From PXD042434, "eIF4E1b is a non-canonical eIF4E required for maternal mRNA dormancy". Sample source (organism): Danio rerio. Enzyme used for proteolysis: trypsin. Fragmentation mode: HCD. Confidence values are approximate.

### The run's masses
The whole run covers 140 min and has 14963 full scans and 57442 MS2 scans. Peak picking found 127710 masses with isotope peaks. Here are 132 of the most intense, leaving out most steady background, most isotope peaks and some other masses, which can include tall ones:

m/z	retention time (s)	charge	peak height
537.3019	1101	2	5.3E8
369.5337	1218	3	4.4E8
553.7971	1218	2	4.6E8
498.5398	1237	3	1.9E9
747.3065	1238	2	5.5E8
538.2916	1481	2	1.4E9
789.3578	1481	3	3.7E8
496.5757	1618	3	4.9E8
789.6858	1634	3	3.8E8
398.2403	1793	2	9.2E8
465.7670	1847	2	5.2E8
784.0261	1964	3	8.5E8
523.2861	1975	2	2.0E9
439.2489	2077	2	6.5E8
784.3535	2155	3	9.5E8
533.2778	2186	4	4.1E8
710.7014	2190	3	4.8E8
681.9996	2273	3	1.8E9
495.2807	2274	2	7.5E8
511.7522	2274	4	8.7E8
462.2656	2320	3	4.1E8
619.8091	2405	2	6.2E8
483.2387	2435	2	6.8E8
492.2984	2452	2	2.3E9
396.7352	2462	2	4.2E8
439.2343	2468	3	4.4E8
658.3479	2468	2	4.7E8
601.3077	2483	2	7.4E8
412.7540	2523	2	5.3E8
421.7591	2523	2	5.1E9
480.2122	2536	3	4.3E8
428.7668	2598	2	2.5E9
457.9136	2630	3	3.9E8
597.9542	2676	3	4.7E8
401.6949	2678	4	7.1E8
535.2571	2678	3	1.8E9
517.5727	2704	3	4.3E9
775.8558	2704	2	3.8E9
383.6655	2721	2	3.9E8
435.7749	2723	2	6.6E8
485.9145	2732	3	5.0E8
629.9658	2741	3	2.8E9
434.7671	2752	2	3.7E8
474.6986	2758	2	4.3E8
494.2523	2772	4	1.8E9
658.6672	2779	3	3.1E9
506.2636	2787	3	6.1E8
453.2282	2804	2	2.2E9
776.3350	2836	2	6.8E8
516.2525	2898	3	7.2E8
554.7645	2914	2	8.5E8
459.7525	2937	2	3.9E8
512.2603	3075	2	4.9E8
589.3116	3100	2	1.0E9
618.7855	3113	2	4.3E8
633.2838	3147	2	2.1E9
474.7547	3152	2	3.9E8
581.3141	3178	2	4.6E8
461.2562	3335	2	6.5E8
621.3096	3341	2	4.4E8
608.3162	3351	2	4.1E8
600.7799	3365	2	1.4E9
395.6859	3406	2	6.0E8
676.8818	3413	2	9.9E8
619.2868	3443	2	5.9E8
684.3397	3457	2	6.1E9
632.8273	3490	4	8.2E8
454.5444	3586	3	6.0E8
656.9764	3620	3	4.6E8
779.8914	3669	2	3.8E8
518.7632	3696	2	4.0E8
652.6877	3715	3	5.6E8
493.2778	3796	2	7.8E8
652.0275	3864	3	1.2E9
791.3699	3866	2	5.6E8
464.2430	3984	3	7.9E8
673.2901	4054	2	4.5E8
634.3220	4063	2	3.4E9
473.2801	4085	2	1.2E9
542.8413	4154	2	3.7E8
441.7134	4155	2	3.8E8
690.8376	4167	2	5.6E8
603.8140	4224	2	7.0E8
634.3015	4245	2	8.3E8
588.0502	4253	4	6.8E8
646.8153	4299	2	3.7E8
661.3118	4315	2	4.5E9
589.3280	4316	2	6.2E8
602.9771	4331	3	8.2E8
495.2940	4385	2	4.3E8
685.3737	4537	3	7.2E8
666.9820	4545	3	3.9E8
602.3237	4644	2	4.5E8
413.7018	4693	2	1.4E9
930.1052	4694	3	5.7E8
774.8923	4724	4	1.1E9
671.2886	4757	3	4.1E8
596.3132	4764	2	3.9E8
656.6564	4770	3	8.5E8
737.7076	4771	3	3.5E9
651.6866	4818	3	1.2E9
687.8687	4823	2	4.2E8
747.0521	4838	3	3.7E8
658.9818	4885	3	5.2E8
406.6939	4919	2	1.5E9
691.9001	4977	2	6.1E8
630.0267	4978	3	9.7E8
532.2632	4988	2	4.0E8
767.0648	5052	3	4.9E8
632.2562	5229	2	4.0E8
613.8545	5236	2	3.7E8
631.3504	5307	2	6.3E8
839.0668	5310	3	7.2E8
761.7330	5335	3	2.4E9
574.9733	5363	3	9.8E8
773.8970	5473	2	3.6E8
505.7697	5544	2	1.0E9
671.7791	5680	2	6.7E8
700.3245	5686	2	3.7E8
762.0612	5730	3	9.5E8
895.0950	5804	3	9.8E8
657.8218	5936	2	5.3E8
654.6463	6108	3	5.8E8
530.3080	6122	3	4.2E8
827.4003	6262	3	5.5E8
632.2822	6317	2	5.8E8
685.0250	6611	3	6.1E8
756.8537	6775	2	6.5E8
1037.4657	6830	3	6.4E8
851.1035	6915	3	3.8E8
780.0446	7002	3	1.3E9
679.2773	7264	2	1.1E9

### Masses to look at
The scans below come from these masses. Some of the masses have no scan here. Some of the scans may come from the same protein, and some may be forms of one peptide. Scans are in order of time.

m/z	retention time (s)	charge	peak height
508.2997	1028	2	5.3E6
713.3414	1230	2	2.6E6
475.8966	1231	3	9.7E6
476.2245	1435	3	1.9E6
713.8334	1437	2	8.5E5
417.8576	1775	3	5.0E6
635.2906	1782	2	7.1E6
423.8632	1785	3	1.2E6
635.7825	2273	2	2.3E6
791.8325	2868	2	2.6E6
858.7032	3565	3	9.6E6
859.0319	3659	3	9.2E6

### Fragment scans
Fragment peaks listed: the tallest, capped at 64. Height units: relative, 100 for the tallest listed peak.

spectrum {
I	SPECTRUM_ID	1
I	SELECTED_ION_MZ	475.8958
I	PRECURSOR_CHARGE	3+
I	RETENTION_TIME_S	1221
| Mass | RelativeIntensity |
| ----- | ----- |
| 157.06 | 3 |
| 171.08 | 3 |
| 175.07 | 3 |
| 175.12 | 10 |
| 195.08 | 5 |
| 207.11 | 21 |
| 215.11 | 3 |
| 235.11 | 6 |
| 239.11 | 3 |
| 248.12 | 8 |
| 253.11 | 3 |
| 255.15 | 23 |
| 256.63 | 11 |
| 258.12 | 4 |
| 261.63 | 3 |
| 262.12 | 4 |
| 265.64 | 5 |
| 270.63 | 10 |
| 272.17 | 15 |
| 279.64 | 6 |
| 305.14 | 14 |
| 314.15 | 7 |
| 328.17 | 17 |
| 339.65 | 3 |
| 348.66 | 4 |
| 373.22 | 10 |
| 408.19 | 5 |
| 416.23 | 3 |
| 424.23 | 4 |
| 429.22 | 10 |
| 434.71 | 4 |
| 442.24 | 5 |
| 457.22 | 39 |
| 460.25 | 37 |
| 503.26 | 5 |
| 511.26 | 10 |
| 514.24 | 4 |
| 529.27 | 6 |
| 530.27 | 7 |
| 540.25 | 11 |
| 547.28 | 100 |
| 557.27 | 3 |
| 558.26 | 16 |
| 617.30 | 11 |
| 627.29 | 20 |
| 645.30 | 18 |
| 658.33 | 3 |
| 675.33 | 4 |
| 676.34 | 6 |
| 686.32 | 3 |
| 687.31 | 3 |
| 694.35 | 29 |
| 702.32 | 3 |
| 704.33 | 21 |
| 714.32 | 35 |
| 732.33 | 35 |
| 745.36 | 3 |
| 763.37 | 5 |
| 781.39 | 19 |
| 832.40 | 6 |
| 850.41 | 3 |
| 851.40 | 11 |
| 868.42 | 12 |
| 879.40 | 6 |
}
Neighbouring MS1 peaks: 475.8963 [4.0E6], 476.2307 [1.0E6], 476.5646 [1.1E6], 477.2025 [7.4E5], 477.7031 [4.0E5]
Interpreted peaks: 175.12 y1 +R, 272.17 y2 +P, 373.22 y3 +T, 460.25 y4 +S, 547.28 y5 +S, 694.35 y6 +F, 781.39 y7 +S, 868.42 y8 +S, 434.71 y8(2+), 328.17 b3 +RGN, 457.22 b4 +E, 558.26 b5 +T, 279.64 b5(2+), 645.30 b6 +S, 732.33 b7 +S, 879.40 b8 +F, 255.15 y2-NH3, 442.24 y4-H2O, 529.27 y5-H2O, 676.34 y6-H2O, 763.37 y7-H2O, 850.41 y8-H2O, 540.25 b5-H2O, 270.63 b5-H2O(2+), 627.29 b6-H2O, 314.15 b6-H2O(2+), 714.32 b7-H2O, 429.22 a4, 530.27 a5, 617.30 a6, 704.33 a7, 851.40 a8, 157.06 int(SS-H2O), 175.07 int(SS), 207.11 int(SF-CO), 235.11 int(SF)
First choice: RGNETSSFSSTPR, probability 99%

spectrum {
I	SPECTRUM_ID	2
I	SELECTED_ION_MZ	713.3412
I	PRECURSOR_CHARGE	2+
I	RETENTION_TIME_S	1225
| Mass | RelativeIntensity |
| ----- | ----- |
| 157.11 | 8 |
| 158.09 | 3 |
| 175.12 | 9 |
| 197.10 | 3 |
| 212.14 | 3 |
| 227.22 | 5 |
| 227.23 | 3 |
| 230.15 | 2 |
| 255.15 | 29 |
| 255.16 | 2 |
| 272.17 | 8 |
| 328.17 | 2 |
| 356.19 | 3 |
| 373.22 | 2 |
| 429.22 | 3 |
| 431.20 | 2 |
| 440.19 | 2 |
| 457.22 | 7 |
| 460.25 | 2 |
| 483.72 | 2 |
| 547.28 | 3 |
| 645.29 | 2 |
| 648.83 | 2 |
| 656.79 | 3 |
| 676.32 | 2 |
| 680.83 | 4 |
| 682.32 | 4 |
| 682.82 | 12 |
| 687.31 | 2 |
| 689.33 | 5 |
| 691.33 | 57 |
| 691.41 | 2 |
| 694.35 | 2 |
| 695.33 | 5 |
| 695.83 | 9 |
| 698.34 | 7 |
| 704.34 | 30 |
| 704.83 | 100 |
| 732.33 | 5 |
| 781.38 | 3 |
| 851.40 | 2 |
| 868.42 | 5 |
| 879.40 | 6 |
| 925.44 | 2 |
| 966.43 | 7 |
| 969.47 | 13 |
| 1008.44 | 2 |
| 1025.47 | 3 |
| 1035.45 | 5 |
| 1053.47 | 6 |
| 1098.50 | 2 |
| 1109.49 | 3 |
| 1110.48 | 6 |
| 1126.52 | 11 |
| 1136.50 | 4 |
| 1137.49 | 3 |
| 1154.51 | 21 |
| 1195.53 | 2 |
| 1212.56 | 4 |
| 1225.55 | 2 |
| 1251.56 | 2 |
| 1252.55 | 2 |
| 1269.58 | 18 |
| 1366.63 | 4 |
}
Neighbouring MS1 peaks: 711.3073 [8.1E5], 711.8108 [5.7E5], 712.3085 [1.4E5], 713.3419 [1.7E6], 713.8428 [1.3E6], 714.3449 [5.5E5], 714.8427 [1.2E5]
The same neutral mass as scan 1, in a different charge state and at about the same time. Recurring here: scan 1's y1, y2, y3, y4, y5, y6, y7 and y8.
Interpreted peaks: 175.12 y1 +R, 272.17 y2 +P, 373.22 y3 +T, 460.25 y4 +S, 547.28 y5 +S, 694.35 y6 +F, 781.38 y7 +S, 868.42 y8 +S, 969.47 y9 +T, 1098.50 y10 +E, 1212.56 y11 +N, 1269.58 y12 +G, 328.17 b3 +RGN, 457.22 b4 +E, 645.29 b6 +TS, 732.33 b7 +S, 879.40 b8 +F, 966.43 b9 +S, 483.72 b9(2+), 1053.47 b10 +S, 1154.51 b11 +T, 1251.56 b12 +P, 157.11 y1-H2O, 158.09 y1-NH3, 255.15 y2-NH3, 356.19 y3-NH3, 1195.53 y11-NH3, 1252.55 y12-NH3, 197.10 b2-NH3, 440.19 b4-NH3, 431.20 b8-H2O(2+), 1035.45 b10-H2O, 1136.50 b11-H2O, 1137.49 b11-NH3, 429.22 a4, 851.40 a8, 1025.47 a10, 1126.52 a11, 704.34 parent-H2O(2+), 704.83 parent-NH3(2+)
First choice: RGNETSSFSSTPR, probability 99%

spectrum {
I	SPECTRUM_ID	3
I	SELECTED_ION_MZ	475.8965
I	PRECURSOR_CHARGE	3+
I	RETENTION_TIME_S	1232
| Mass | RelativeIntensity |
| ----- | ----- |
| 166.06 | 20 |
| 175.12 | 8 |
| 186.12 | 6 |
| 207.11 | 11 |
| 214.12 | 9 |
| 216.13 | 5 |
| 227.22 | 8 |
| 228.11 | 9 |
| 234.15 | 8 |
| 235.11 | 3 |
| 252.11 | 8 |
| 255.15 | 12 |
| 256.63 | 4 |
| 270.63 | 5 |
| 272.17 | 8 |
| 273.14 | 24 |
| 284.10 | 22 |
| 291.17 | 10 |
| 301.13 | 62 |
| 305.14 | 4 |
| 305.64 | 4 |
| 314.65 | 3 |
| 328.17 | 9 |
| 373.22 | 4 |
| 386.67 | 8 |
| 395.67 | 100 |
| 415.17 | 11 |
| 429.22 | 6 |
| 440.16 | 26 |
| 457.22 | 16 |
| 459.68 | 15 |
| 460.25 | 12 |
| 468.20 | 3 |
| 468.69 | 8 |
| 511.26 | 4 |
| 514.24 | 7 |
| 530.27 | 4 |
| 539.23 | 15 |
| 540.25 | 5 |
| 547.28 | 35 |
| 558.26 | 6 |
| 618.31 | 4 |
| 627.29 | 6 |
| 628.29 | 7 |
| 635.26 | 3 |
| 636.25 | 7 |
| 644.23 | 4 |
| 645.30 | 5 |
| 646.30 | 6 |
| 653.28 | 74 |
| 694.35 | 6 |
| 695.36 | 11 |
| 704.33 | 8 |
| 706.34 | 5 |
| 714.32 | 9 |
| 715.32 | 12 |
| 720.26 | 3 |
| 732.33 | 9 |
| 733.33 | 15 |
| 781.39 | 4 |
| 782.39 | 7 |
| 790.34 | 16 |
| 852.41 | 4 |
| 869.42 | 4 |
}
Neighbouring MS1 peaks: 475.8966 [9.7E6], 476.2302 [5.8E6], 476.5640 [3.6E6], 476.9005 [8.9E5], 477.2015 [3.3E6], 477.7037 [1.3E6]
Same neutral mass as scan 2, at another charge and at about the same time. Recurring here: that scan's b7, y1, y2, y3, y4, y5, y6 and y7.
Interpreted peaks: 175.12 y1 +R, 272.17 y2 +P, 373.22 y3 +T, 460.25 y4 +S, 547.28 y5 +S, 694.35 y6 +F, 781.39 y7 +S, 328.17 b3 +RGN, 457.22 b4 +E, 558.26 b5 +T, 645.30 b6 +S, 732.33 b7 +S, 255.15 y2-NH3, 540.25 b5-H2O, 270.63 b5-H2O(2+), 627.29 b6-H2O, 714.32 b7-H2O, 429.22 a4, 530.27 a5, 704.33 a7
First choice: RGNETSSFSSTPR, probability 99%

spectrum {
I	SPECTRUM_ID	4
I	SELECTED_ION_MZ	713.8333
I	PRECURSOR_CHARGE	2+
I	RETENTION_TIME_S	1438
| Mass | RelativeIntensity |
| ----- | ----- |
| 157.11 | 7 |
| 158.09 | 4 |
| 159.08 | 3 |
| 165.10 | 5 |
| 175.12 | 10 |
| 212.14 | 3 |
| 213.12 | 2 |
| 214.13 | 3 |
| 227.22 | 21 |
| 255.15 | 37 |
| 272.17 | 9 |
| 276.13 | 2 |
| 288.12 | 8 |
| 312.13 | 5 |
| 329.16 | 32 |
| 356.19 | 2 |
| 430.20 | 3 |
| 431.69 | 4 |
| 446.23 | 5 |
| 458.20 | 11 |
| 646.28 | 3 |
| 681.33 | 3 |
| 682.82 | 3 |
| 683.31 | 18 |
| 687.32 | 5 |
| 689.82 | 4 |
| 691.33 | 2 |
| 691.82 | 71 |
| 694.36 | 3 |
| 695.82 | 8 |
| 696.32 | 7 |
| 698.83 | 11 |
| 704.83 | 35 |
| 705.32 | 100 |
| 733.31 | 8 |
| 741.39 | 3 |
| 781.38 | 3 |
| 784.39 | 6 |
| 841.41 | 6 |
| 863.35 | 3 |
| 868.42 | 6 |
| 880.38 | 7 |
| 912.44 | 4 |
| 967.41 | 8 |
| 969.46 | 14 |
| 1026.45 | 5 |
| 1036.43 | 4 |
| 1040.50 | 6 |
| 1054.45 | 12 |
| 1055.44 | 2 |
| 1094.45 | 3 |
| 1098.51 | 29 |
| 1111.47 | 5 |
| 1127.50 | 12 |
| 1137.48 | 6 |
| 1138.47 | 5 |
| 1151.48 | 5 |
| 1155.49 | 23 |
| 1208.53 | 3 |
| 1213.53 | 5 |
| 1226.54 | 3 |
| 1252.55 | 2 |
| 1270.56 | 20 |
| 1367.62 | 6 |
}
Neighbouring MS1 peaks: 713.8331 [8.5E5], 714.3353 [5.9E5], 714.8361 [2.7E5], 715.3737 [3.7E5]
Relative to scan 2, this peptide measures about 0.98 Da heavier. Shared peaks include that scan's y1, y2, y6, y7, y8, y9 and y10. Moved by the same mass: scan 2's b3 to 329.16, b4 to 458.20, b6 to 646.28, b7 to 733.31, b8 to 880.38.
Interpreted peaks: 175.12 y1 +R, 272.17 y2 +P, 694.36 y6, 781.38 y7 +S, 868.42 y8 +S, 969.46 y9 +T, 1098.51 y10 +E, 1213.53 y11 +N[Deamidated], 1270.56 y12 +G, 214.13 b2 +RG, 329.16 b3 +N[Deamidated], 458.20 b4 +E, 646.28 b6 +TS, 733.31 b7 +S, 880.38 b8 +F, 967.41 b9 +S, 1054.45 b10 +S, 1155.49 b11 +T, 1252.55 b12 +P, 157.11 y1-H2O, 158.09 y1-NH3, 255.15 y2-NH3, 356.19 y3-NH3, 312.13 b3-NH3, 863.35 b8-NH3, 431.69 b8-H2O(2+), 1036.43 b10-H2O, 1137.48 b11-H2O, 1138.47 b11-NH3, 430.20 a4, 1026.45 a10, 1127.50 a11, 704.83 parent-H2O(2+), 705.32 parent-NH3(2+)
First choice: RGN[Deamidated]ETSSFSSTPR, probability 99%

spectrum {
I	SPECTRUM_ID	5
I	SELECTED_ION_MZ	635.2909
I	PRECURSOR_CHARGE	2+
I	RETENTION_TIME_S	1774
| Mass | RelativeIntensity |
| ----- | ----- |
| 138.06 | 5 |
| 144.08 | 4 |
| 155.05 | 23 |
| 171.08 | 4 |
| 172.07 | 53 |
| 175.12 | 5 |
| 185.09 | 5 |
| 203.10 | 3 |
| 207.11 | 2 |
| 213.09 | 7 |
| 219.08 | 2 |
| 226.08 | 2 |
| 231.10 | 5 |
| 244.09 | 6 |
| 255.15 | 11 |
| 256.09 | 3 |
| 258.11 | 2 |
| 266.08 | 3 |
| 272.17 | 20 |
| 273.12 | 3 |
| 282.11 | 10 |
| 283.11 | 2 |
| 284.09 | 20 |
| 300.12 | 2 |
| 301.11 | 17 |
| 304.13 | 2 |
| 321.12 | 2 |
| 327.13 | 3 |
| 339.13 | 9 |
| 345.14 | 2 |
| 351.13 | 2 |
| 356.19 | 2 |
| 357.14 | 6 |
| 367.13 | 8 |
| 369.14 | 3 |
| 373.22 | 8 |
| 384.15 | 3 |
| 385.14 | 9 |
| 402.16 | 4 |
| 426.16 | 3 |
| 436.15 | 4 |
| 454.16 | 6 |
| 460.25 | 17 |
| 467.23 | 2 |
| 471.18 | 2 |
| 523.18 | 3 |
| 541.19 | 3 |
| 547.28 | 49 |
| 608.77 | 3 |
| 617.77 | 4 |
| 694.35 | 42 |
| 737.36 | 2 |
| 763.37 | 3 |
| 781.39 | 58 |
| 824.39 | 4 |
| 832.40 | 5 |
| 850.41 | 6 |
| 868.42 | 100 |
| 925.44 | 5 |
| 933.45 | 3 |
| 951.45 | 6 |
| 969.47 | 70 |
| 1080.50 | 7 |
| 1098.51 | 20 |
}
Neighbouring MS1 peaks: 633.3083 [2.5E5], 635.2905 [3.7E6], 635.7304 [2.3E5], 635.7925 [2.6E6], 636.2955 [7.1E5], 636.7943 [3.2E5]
Compared with scan 1, the neutral mass is about 156.10 Da lighter. Recurring here: that scan's y1, y2, y3, y4, y5, y6, y7 and y8. Shifted by that mass: scan 1's b3 to 172.07 (b2 here), b4 to 301.11 (b3 here), b5 to 402.16 (b4 here).
Interpreted peaks: 175.12 y1 +R, 272.17 y2 +P, 373.22 y3 +T, 460.25 y4 +S, 547.28 y5 +S, 694.35 y6 +F, 781.39 y7 +S, 868.42 y8 +S, 969.47 y9 +T, 1098.51 y10 +E, 172.07 b2 +GN, 301.11 b3 +E, 402.16 b4 +T, 255.15 y2-NH3, 356.19 y3-NH3, 763.37 y7-H2O, 850.41 y8-H2O, 951.45 y9-H2O, 1080.50 y10-H2O, 155.05 b2-NH3, 283.11 b3-H2O, 284.09 b3-NH3, 384.15 b4-H2O, 385.14 b4-NH3, 471.18 b5-H2O, 144.08 a2, 273.12 a3, 203.10 int(ET-CO), 213.09 int(ET-H2O), 226.08 int(NE-H2O), 231.10 int(ET), 244.09 int(NE), 327.13 int(NET-H2O), 345.14 int(NET)
First choice: GNETSSFSSTPR, probability 99%

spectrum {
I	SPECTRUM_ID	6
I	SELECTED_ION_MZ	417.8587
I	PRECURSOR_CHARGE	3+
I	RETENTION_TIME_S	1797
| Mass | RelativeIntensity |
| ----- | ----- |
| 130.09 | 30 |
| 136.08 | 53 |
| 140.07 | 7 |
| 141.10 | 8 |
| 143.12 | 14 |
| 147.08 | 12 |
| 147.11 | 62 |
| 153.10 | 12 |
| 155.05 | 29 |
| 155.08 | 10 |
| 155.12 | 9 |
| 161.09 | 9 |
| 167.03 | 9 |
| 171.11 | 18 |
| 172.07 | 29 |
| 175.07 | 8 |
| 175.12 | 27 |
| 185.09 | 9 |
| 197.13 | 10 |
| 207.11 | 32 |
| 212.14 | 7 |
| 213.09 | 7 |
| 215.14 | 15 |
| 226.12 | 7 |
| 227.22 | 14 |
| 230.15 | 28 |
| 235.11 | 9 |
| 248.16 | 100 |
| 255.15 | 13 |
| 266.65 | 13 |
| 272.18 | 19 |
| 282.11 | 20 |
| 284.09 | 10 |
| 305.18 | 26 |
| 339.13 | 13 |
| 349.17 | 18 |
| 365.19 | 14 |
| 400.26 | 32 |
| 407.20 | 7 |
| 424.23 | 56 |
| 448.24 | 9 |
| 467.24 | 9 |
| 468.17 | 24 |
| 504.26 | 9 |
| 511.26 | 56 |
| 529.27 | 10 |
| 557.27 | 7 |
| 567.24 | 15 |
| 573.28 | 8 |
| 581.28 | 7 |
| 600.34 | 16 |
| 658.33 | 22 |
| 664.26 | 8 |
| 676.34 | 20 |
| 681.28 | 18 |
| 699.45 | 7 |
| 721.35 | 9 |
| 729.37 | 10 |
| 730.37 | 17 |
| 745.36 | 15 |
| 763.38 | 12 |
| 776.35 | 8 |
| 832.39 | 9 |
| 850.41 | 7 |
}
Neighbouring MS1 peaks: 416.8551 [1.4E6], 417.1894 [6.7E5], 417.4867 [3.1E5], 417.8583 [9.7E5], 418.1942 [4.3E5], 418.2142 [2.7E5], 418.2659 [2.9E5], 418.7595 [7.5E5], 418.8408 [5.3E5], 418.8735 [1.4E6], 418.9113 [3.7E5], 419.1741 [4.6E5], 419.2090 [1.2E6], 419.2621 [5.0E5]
Compared with scan 5, the neutral mass is about 18.01 Da lighter. Shared peaks include that scan's b2, y1 and y2. Shifted by that mass: that scan's y5 to 529.27, y6 to 676.34, y7 to 763.38, y8 to 850.41.
Interpreted peaks: 175.12 y1 +R, 272.18 y2 +P, 529.27 y5 +SST[Dehydrated], 676.34 y6 +F, 763.38 y7 +S, 850.41 y8 +S, 172.07 b2 +GN, 255.15 y2-NH3, 424.23 y4-H2O, 511.26 y5-H2O, 658.33 y6-H2O, 745.36 y7-H2O, 832.39 y8-H2O, 155.05 b2-NH3, 284.09 b3-NH3
First choice: GNETSSFSST[Dehydrated]PR, probability 50% or GNETSSFSS[Dehydrated]TPR, probability 30% or GNETSSFS[Dehydrated]STPR, probability 10%
Localization is not certain.

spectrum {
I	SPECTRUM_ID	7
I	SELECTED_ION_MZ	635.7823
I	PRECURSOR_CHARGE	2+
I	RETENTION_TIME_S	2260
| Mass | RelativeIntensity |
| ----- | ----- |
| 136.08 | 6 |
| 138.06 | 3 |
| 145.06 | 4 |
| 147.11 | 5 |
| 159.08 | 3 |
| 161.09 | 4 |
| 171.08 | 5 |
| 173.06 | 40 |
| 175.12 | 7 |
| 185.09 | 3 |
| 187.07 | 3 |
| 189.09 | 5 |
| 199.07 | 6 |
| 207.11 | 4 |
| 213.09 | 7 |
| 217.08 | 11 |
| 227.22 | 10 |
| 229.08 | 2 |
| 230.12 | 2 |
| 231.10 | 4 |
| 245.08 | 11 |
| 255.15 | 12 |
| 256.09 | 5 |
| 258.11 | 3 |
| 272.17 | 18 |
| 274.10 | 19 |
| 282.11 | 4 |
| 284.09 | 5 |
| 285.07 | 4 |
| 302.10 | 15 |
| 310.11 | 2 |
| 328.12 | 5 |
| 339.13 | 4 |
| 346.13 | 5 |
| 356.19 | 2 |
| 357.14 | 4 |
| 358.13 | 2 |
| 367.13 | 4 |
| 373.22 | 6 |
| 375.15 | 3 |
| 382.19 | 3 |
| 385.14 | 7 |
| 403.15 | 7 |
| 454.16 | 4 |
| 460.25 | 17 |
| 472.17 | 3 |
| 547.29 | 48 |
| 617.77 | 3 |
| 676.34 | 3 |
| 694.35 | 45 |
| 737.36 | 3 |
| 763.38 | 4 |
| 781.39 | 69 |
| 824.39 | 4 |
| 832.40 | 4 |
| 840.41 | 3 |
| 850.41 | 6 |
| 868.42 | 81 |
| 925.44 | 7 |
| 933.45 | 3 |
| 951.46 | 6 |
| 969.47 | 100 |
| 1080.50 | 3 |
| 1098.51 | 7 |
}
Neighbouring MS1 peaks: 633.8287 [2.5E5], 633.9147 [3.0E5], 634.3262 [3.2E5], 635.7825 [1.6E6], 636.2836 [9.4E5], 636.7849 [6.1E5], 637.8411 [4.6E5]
Against scan 5, the neutral mass is about 0.98 Da heavier. Shared peaks include that scan's y3, y4, y5, y6, y7, y8, y9 and y10. Shifted by that mass: scan 5's b2 to 173.06, b3 to 302.10, b4 to 403.15.
Interpreted peaks: 175.12 y1 +R, 272.17 y2 +P, 373.22 y3 +T, 460.25 y4 +S, 547.29 y5 +S, 694.35 y6 +F, 781.39 y7 +S, 868.42 y8 +S, 969.47 y9 +T, 1098.51 y10 +E, 173.06 b2 +GN[Deamidated], 302.10 b3 +E, 403.15 b4 +T, 255.15 y2-NH3, 356.19 y3-NH3, 676.34 y6-H2O, 763.38 y7-H2O, 382.19 y7-H2O(2+), 850.41 y8-H2O, 951.46 y9-H2O, 1080.50 y10-H2O, 284.09 b3-H2O, 285.07 b3-NH3, 385.14 b4-H2O, 472.17 b5-H2O, 145.06 a2, 274.10 a3, 375.15 a4, 161.09 int(TS-CO), 171.08 int(TS-H2O), 189.09 int(TS), 213.09 int(ET-H2O), 217.08 int(N[Deamidated]E-CO), 231.10 int(ET), 245.08 int(N[Deamidated]E), 328.12 int(N[Deamidated]ET-H2O), 346.13 int(N[Deamidated]ET)
First choice: GN[Deamidated]ETSSFSSTPR, probability 95%

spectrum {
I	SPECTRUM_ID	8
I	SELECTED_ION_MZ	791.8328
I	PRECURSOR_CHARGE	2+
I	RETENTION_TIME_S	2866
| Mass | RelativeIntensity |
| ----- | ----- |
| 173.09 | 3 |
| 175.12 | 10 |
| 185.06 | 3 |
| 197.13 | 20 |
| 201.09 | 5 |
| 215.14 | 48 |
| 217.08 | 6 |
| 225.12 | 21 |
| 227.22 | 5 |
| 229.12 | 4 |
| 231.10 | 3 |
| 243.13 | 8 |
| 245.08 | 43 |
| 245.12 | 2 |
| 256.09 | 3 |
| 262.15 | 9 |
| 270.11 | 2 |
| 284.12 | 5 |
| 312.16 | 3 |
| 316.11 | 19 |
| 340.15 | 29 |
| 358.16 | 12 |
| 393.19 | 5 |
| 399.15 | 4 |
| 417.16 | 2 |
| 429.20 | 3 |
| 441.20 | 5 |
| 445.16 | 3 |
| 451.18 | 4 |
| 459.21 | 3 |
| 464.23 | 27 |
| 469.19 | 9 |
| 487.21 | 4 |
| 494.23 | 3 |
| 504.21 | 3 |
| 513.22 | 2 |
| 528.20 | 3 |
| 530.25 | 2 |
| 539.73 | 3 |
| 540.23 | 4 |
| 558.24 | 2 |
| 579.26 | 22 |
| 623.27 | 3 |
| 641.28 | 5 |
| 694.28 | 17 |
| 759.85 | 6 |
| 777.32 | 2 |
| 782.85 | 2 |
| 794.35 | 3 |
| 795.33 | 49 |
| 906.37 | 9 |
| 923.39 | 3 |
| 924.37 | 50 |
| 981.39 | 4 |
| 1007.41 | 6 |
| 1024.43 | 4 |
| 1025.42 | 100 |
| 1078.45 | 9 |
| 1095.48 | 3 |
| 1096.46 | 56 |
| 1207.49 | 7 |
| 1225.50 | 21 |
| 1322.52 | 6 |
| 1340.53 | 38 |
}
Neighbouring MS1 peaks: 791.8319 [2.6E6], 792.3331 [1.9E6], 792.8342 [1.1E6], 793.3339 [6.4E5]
Interpreted peaks: 175.12 y1 +R, 262.15 y2 +S, 393.19 y3 +M, 464.23 y4 +A, 579.26 y5 +D, 694.28 y6 +N[Deamidated], 795.33 y7 +T, 924.37 y8 +E, 1025.42 y9 +T, 513.22 y9(2+), 1096.46 y10 +A, 1225.50 y11 +E, 1340.53 y12 +D, 243.13 b2 +EL, 358.16 b3 +D, 487.21 b4 +E, 558.24 b5 +A, 245.12 y2-NH3, 777.32 y7-H2O, 906.37 y8-H2O, 1007.41 y9-H2O, 504.21 y9-H2O(2+), 1078.45 y10-H2O, 539.73 y10-H2O(2+), 1207.49 y11-H2O, 1322.52 y12-H2O, 225.12 b2-H2O, 340.15 b3-H2O, 469.19 b4-H2O, 540.23 b5-H2O, 641.28 b6-H2O, 215.14 a2, 459.21 a4, 530.25 a5, 173.09 int(AT), 201.09 int(EA), 217.08 int(TN[Deamidated]), 229.12 int(LD), 231.10 int(TE), 245.08 int(DE), 316.11 int(DEA), 417.16 int(DEAT), 429.20 int(LDEA)
First choice: ELDEATETN[Deamidated]DAMSR, probability 99%

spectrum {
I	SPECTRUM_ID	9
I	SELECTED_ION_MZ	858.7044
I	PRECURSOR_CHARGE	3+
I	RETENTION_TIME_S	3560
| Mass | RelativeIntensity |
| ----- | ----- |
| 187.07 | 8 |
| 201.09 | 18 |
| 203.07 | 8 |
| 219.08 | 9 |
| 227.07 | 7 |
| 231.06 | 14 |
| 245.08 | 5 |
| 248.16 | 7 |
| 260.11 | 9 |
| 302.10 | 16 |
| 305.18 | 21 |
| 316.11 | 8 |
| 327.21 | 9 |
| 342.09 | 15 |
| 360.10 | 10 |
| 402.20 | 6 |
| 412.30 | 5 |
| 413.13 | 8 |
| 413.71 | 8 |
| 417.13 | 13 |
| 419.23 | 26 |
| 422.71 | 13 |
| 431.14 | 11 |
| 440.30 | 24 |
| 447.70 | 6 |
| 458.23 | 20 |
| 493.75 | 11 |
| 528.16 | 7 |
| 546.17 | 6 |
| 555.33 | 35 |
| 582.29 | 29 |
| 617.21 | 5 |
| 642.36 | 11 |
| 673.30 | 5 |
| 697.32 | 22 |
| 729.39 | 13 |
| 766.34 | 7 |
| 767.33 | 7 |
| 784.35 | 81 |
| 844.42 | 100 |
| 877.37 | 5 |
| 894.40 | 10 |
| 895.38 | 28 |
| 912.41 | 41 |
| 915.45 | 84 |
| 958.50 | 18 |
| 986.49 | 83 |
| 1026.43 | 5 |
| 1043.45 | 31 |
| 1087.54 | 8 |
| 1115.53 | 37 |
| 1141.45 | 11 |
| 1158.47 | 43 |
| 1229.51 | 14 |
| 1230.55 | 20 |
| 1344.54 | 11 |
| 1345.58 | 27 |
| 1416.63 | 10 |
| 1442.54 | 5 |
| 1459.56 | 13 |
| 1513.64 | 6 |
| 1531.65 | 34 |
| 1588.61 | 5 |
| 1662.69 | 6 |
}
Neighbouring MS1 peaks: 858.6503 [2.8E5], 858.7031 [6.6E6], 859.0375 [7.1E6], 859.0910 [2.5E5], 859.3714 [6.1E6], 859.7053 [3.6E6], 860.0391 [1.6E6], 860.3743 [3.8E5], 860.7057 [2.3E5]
Interpreted peaks: 248.16 y2 +TK, 305.18 y3 +G, 419.23 y4 +N, 582.29 y5 +Y, 697.32 y6 +D, 784.35 y7 +S, 912.41 y8 +Q, 1043.45 y9 +M, 1158.47 y10 +D, 1229.51 y11 +A, 1344.54 y12 +D, 1459.56 y13 +D, 1588.61 y14 +E, 327.21 b3 +RGI, 440.30 b4 +I, 555.33 b5 +D, 642.36 b6 +S, 729.39 b7 +S, 844.42 b8 +D, 422.71 b8(2+), 915.45 b9 +A, 458.23 b9(2+), 986.49 b10 +A, 493.75 b10(2+), 1115.53 b11 +E, 1230.55 b12 +D, 1345.58 b13 +D, 673.30 b13(2+), 1416.63 b14 +A, 1531.65 b15 +D, 1662.69 b16 +M, 402.20 y4-NH3, 767.33 y7-NH3, 894.40 y8-H2O, 895.38 y8-NH3, 447.70 y8-H2O(2+), 1026.43 y9-NH3, 1141.45 y10-NH3, 1442.54 y13-NH3, 413.71 b8-H2O(2+), 1513.64 b15-H2O, 412.30 a4, 958.50 a10, 1087.54 a11, 187.07 int(DA), 201.09 int(AE), 203.07 int(DS), 227.07 int(ED-H2O), 231.06 int(DD), 245.08 int(ED), 260.11 int(MQ), 302.10 int(DDA), 316.11 int(AED), 342.09 int(EDD-H2O), 360.10 int(EDD), 417.13 int(DDAD), 431.14 int(AEDD)
First choice: RGIIDSSDAAEDDADMQSDYNGTK, probability 99%

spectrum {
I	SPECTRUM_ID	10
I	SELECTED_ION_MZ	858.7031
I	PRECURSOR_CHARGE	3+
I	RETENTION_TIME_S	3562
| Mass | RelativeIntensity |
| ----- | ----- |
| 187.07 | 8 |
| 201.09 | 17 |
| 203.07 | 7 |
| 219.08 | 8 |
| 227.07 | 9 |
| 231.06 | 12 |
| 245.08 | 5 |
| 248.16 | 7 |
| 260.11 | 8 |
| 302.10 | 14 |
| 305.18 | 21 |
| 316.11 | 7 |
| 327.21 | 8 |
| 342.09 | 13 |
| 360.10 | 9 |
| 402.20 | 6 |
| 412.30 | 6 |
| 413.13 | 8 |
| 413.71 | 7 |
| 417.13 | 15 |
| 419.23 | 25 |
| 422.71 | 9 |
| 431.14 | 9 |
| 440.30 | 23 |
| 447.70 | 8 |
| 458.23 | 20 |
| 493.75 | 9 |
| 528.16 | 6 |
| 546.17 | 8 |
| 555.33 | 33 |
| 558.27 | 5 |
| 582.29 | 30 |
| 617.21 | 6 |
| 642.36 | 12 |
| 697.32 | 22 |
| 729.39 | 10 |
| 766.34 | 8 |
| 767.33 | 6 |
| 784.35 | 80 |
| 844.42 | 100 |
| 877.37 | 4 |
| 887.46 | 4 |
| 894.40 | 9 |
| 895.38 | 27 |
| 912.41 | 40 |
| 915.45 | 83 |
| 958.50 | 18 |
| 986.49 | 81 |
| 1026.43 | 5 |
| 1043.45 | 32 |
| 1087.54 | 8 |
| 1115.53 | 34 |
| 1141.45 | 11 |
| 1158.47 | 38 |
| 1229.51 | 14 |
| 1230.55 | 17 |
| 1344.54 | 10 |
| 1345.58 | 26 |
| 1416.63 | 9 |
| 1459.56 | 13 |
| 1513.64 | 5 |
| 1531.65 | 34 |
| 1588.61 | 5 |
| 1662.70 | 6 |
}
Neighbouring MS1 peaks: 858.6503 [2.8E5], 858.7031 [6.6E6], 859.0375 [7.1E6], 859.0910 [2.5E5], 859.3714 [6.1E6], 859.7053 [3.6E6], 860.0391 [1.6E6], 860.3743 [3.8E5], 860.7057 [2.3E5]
Same precursor as scan 9 and at about the same time. Recurring here: that scan's y7, y8, y9, y10, y11, y12, y13 and y14.
Interpreted peaks: 248.16 y2 +TK, 305.18 y3 +G, 419.23 y4 +N, 582.29 y5 +Y, 697.32 y6 +D, 784.35 y7 +S, 912.41 y8 +Q, 1043.45 y9 +M, 1158.47 y10 +D, 1229.51 y11 +A, 1344.54 y12 +D, 1459.56 y13 +D, 1588.61 y14 +E, 327.21 b3 +RGI, 440.30 b4 +I, 555.33 b5 +D, 642.36 b6 +S, 729.39 b7 +S, 844.42 b8 +D, 422.71 b8(2+), 915.45 b9 +A, 458.23 b9(2+), 986.49 b10 +A, 493.75 b10(2+), 1115.53 b11 +E, 558.27 b11(2+), 1230.55 b12 +D, 1345.58 b13 +D, 1416.63 b14 +A, 1531.65 b15 +D, 766.34 b15(2+), 1662.70 b16 +M, 402.20 y4-NH3, 767.33 y7-NH3, 894.40 y8-H2O, 895.38 y8-NH3, 447.70 y8-H2O(2+), 1026.43 y9-NH3, 1141.45 y10-NH3, 413.71 b8-H2O(2+), 1513.64 b15-H2O, 412.30 a4, 887.46 a9, 958.50 a10, 1087.54 a11, 187.07 int(DA), 201.09 int(AE), 203.07 int(DS), 227.07 int(ED-H2O), 231.06 int(DD), 245.08 int(ED), 260.11 int(MQ), 302.10 int(DDA), 316.11 int(AED), 342.09 int(EDD-H2O), 360.10 int(EDD), 417.13 int(DDAD), 431.14 int(AEDD)
First choice: RGIIDSSDAAEDDADMQSDYNGTK, probability 99%

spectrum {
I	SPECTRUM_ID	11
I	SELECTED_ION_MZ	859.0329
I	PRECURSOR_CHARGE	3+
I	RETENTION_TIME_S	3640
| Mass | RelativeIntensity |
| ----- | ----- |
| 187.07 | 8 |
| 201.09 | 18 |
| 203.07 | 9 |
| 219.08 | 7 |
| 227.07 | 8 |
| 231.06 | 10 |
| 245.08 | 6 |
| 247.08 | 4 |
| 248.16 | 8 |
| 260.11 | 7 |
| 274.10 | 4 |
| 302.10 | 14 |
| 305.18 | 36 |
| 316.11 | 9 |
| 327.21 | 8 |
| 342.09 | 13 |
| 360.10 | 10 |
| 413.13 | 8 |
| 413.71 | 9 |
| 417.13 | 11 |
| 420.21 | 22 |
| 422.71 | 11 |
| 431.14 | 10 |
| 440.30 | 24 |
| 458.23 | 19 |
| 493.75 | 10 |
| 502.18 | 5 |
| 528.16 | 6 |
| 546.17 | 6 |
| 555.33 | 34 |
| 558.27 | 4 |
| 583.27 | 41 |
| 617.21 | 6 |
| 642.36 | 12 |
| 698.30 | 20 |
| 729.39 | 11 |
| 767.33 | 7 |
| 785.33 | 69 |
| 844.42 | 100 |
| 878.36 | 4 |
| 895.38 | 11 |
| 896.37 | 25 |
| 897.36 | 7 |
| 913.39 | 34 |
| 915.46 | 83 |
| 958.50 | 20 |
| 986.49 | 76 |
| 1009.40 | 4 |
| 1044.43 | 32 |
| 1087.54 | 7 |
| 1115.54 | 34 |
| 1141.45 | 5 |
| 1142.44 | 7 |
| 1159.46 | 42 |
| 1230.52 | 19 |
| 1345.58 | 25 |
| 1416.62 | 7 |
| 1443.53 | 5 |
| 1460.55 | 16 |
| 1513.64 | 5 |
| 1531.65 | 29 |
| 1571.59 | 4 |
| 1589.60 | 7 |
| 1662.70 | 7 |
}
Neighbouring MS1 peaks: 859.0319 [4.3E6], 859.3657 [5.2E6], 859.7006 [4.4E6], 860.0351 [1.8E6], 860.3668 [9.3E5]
Relative to scan 9, the neutral mass is about 0.99 Da heavier. The peaks in common include scan 9's b10(2+), b11, b13, b14, b15, b16, y2 and y3. Moved by the same mass: that scan's y4 to 420.21, y5 to 583.27, y6 to 698.30, y7 to 785.33, y8 to 913.39.
Interpreted peaks: 248.16 y2 +TK, 305.18 y3 +G, 420.21 y4 +N[Deamidated], 583.27 y5 +Y, 698.30 y6 +D, 785.33 y7 +S, 913.39 y8 +Q, 1044.43 y9 +M, 1159.46 y10 +D, 1460.55 y13 +DDA, 1589.60 y14 +E, 327.21 b3 +RGI, 440.30 b4 +I, 555.33 b5 +D, 642.36 b6 +S, 729.39 b7 +S, 844.42 b8 +D, 422.71 b8(2+), 915.46 b9 +A, 458.23 b9(2+), 986.49 b10 +A, 493.75 b10(2+), 1115.54 b11 +E, 558.27 b11(2+), 1345.58 b13 +DD, 1416.62 b14 +A, 1531.65 b15 +D, 1662.70 b16 +M, 767.33 y7-H2O, 895.38 y8-H2O, 896.37 y8-NH3, 1141.45 y10-H2O, 1142.44 y10-NH3, 1443.53 y13-NH3, 1571.59 y14-H2O, 413.71 b8-H2O(2+), 1513.64 b15-H2O, 958.50 a10, 1087.54 a11, 187.07 int(DA), 201.09 int(AE), 203.07 int(DS), 219.08 int(DM-CO), 227.07 int(ED-H2O), 231.06 int(DD), 245.08 int(ED), 247.08 int(DM), 260.11 int(MQ), 274.10 int(SDA), 302.10 int(DDA), 316.11 int(AED), 342.09 int(EDD-H2O), 360.10 int(EDD), 417.13 int(DDAD), 431.14 int(AEDD)
First choice: RGIIDSSDAAEDDADMQSDYN[Deamidated]GTK, probability 99%

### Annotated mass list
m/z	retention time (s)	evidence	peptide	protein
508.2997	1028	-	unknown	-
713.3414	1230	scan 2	RGNETSSFSSTPR	myh11a
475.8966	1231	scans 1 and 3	RGNETSSFSSTPR	myh11a
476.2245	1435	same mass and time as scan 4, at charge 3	RGN[Deamidated]ETSSFSSTPR	myh11a
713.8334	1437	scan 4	RGN[Deamidated]ETSSFSSTPR	myh11a
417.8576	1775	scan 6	GNETSSFSST[Dehydrated]PR (site uncertain)	myh11a
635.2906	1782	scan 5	GNETSSFSSTPR	myh11a
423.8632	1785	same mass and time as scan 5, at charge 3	GNETSSFSSTPR	myh11a
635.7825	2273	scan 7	GN[Deamidated]ETSSFSSTPR	myh11a
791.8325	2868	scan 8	ELDEATETN[Deamidated]DAMSR	myh11a
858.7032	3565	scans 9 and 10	RGIIDSSDAAEDDADMQSDYNGTK	myh11a
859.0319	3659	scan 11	RGIIDSSDAAEDDADMQSDYN[Deamidated]GTK	myh11a

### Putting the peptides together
- Scans 1, 2, 3, 4, 5, 6, 7, 8, 9, 10 and 11: 4 peptides of Myosin-11a isoform X1 (myh11a, A0A8M9QFE6). These scans cover residues 1913-1926, 1937-1949 and 1957-1980 of its 1983 residues.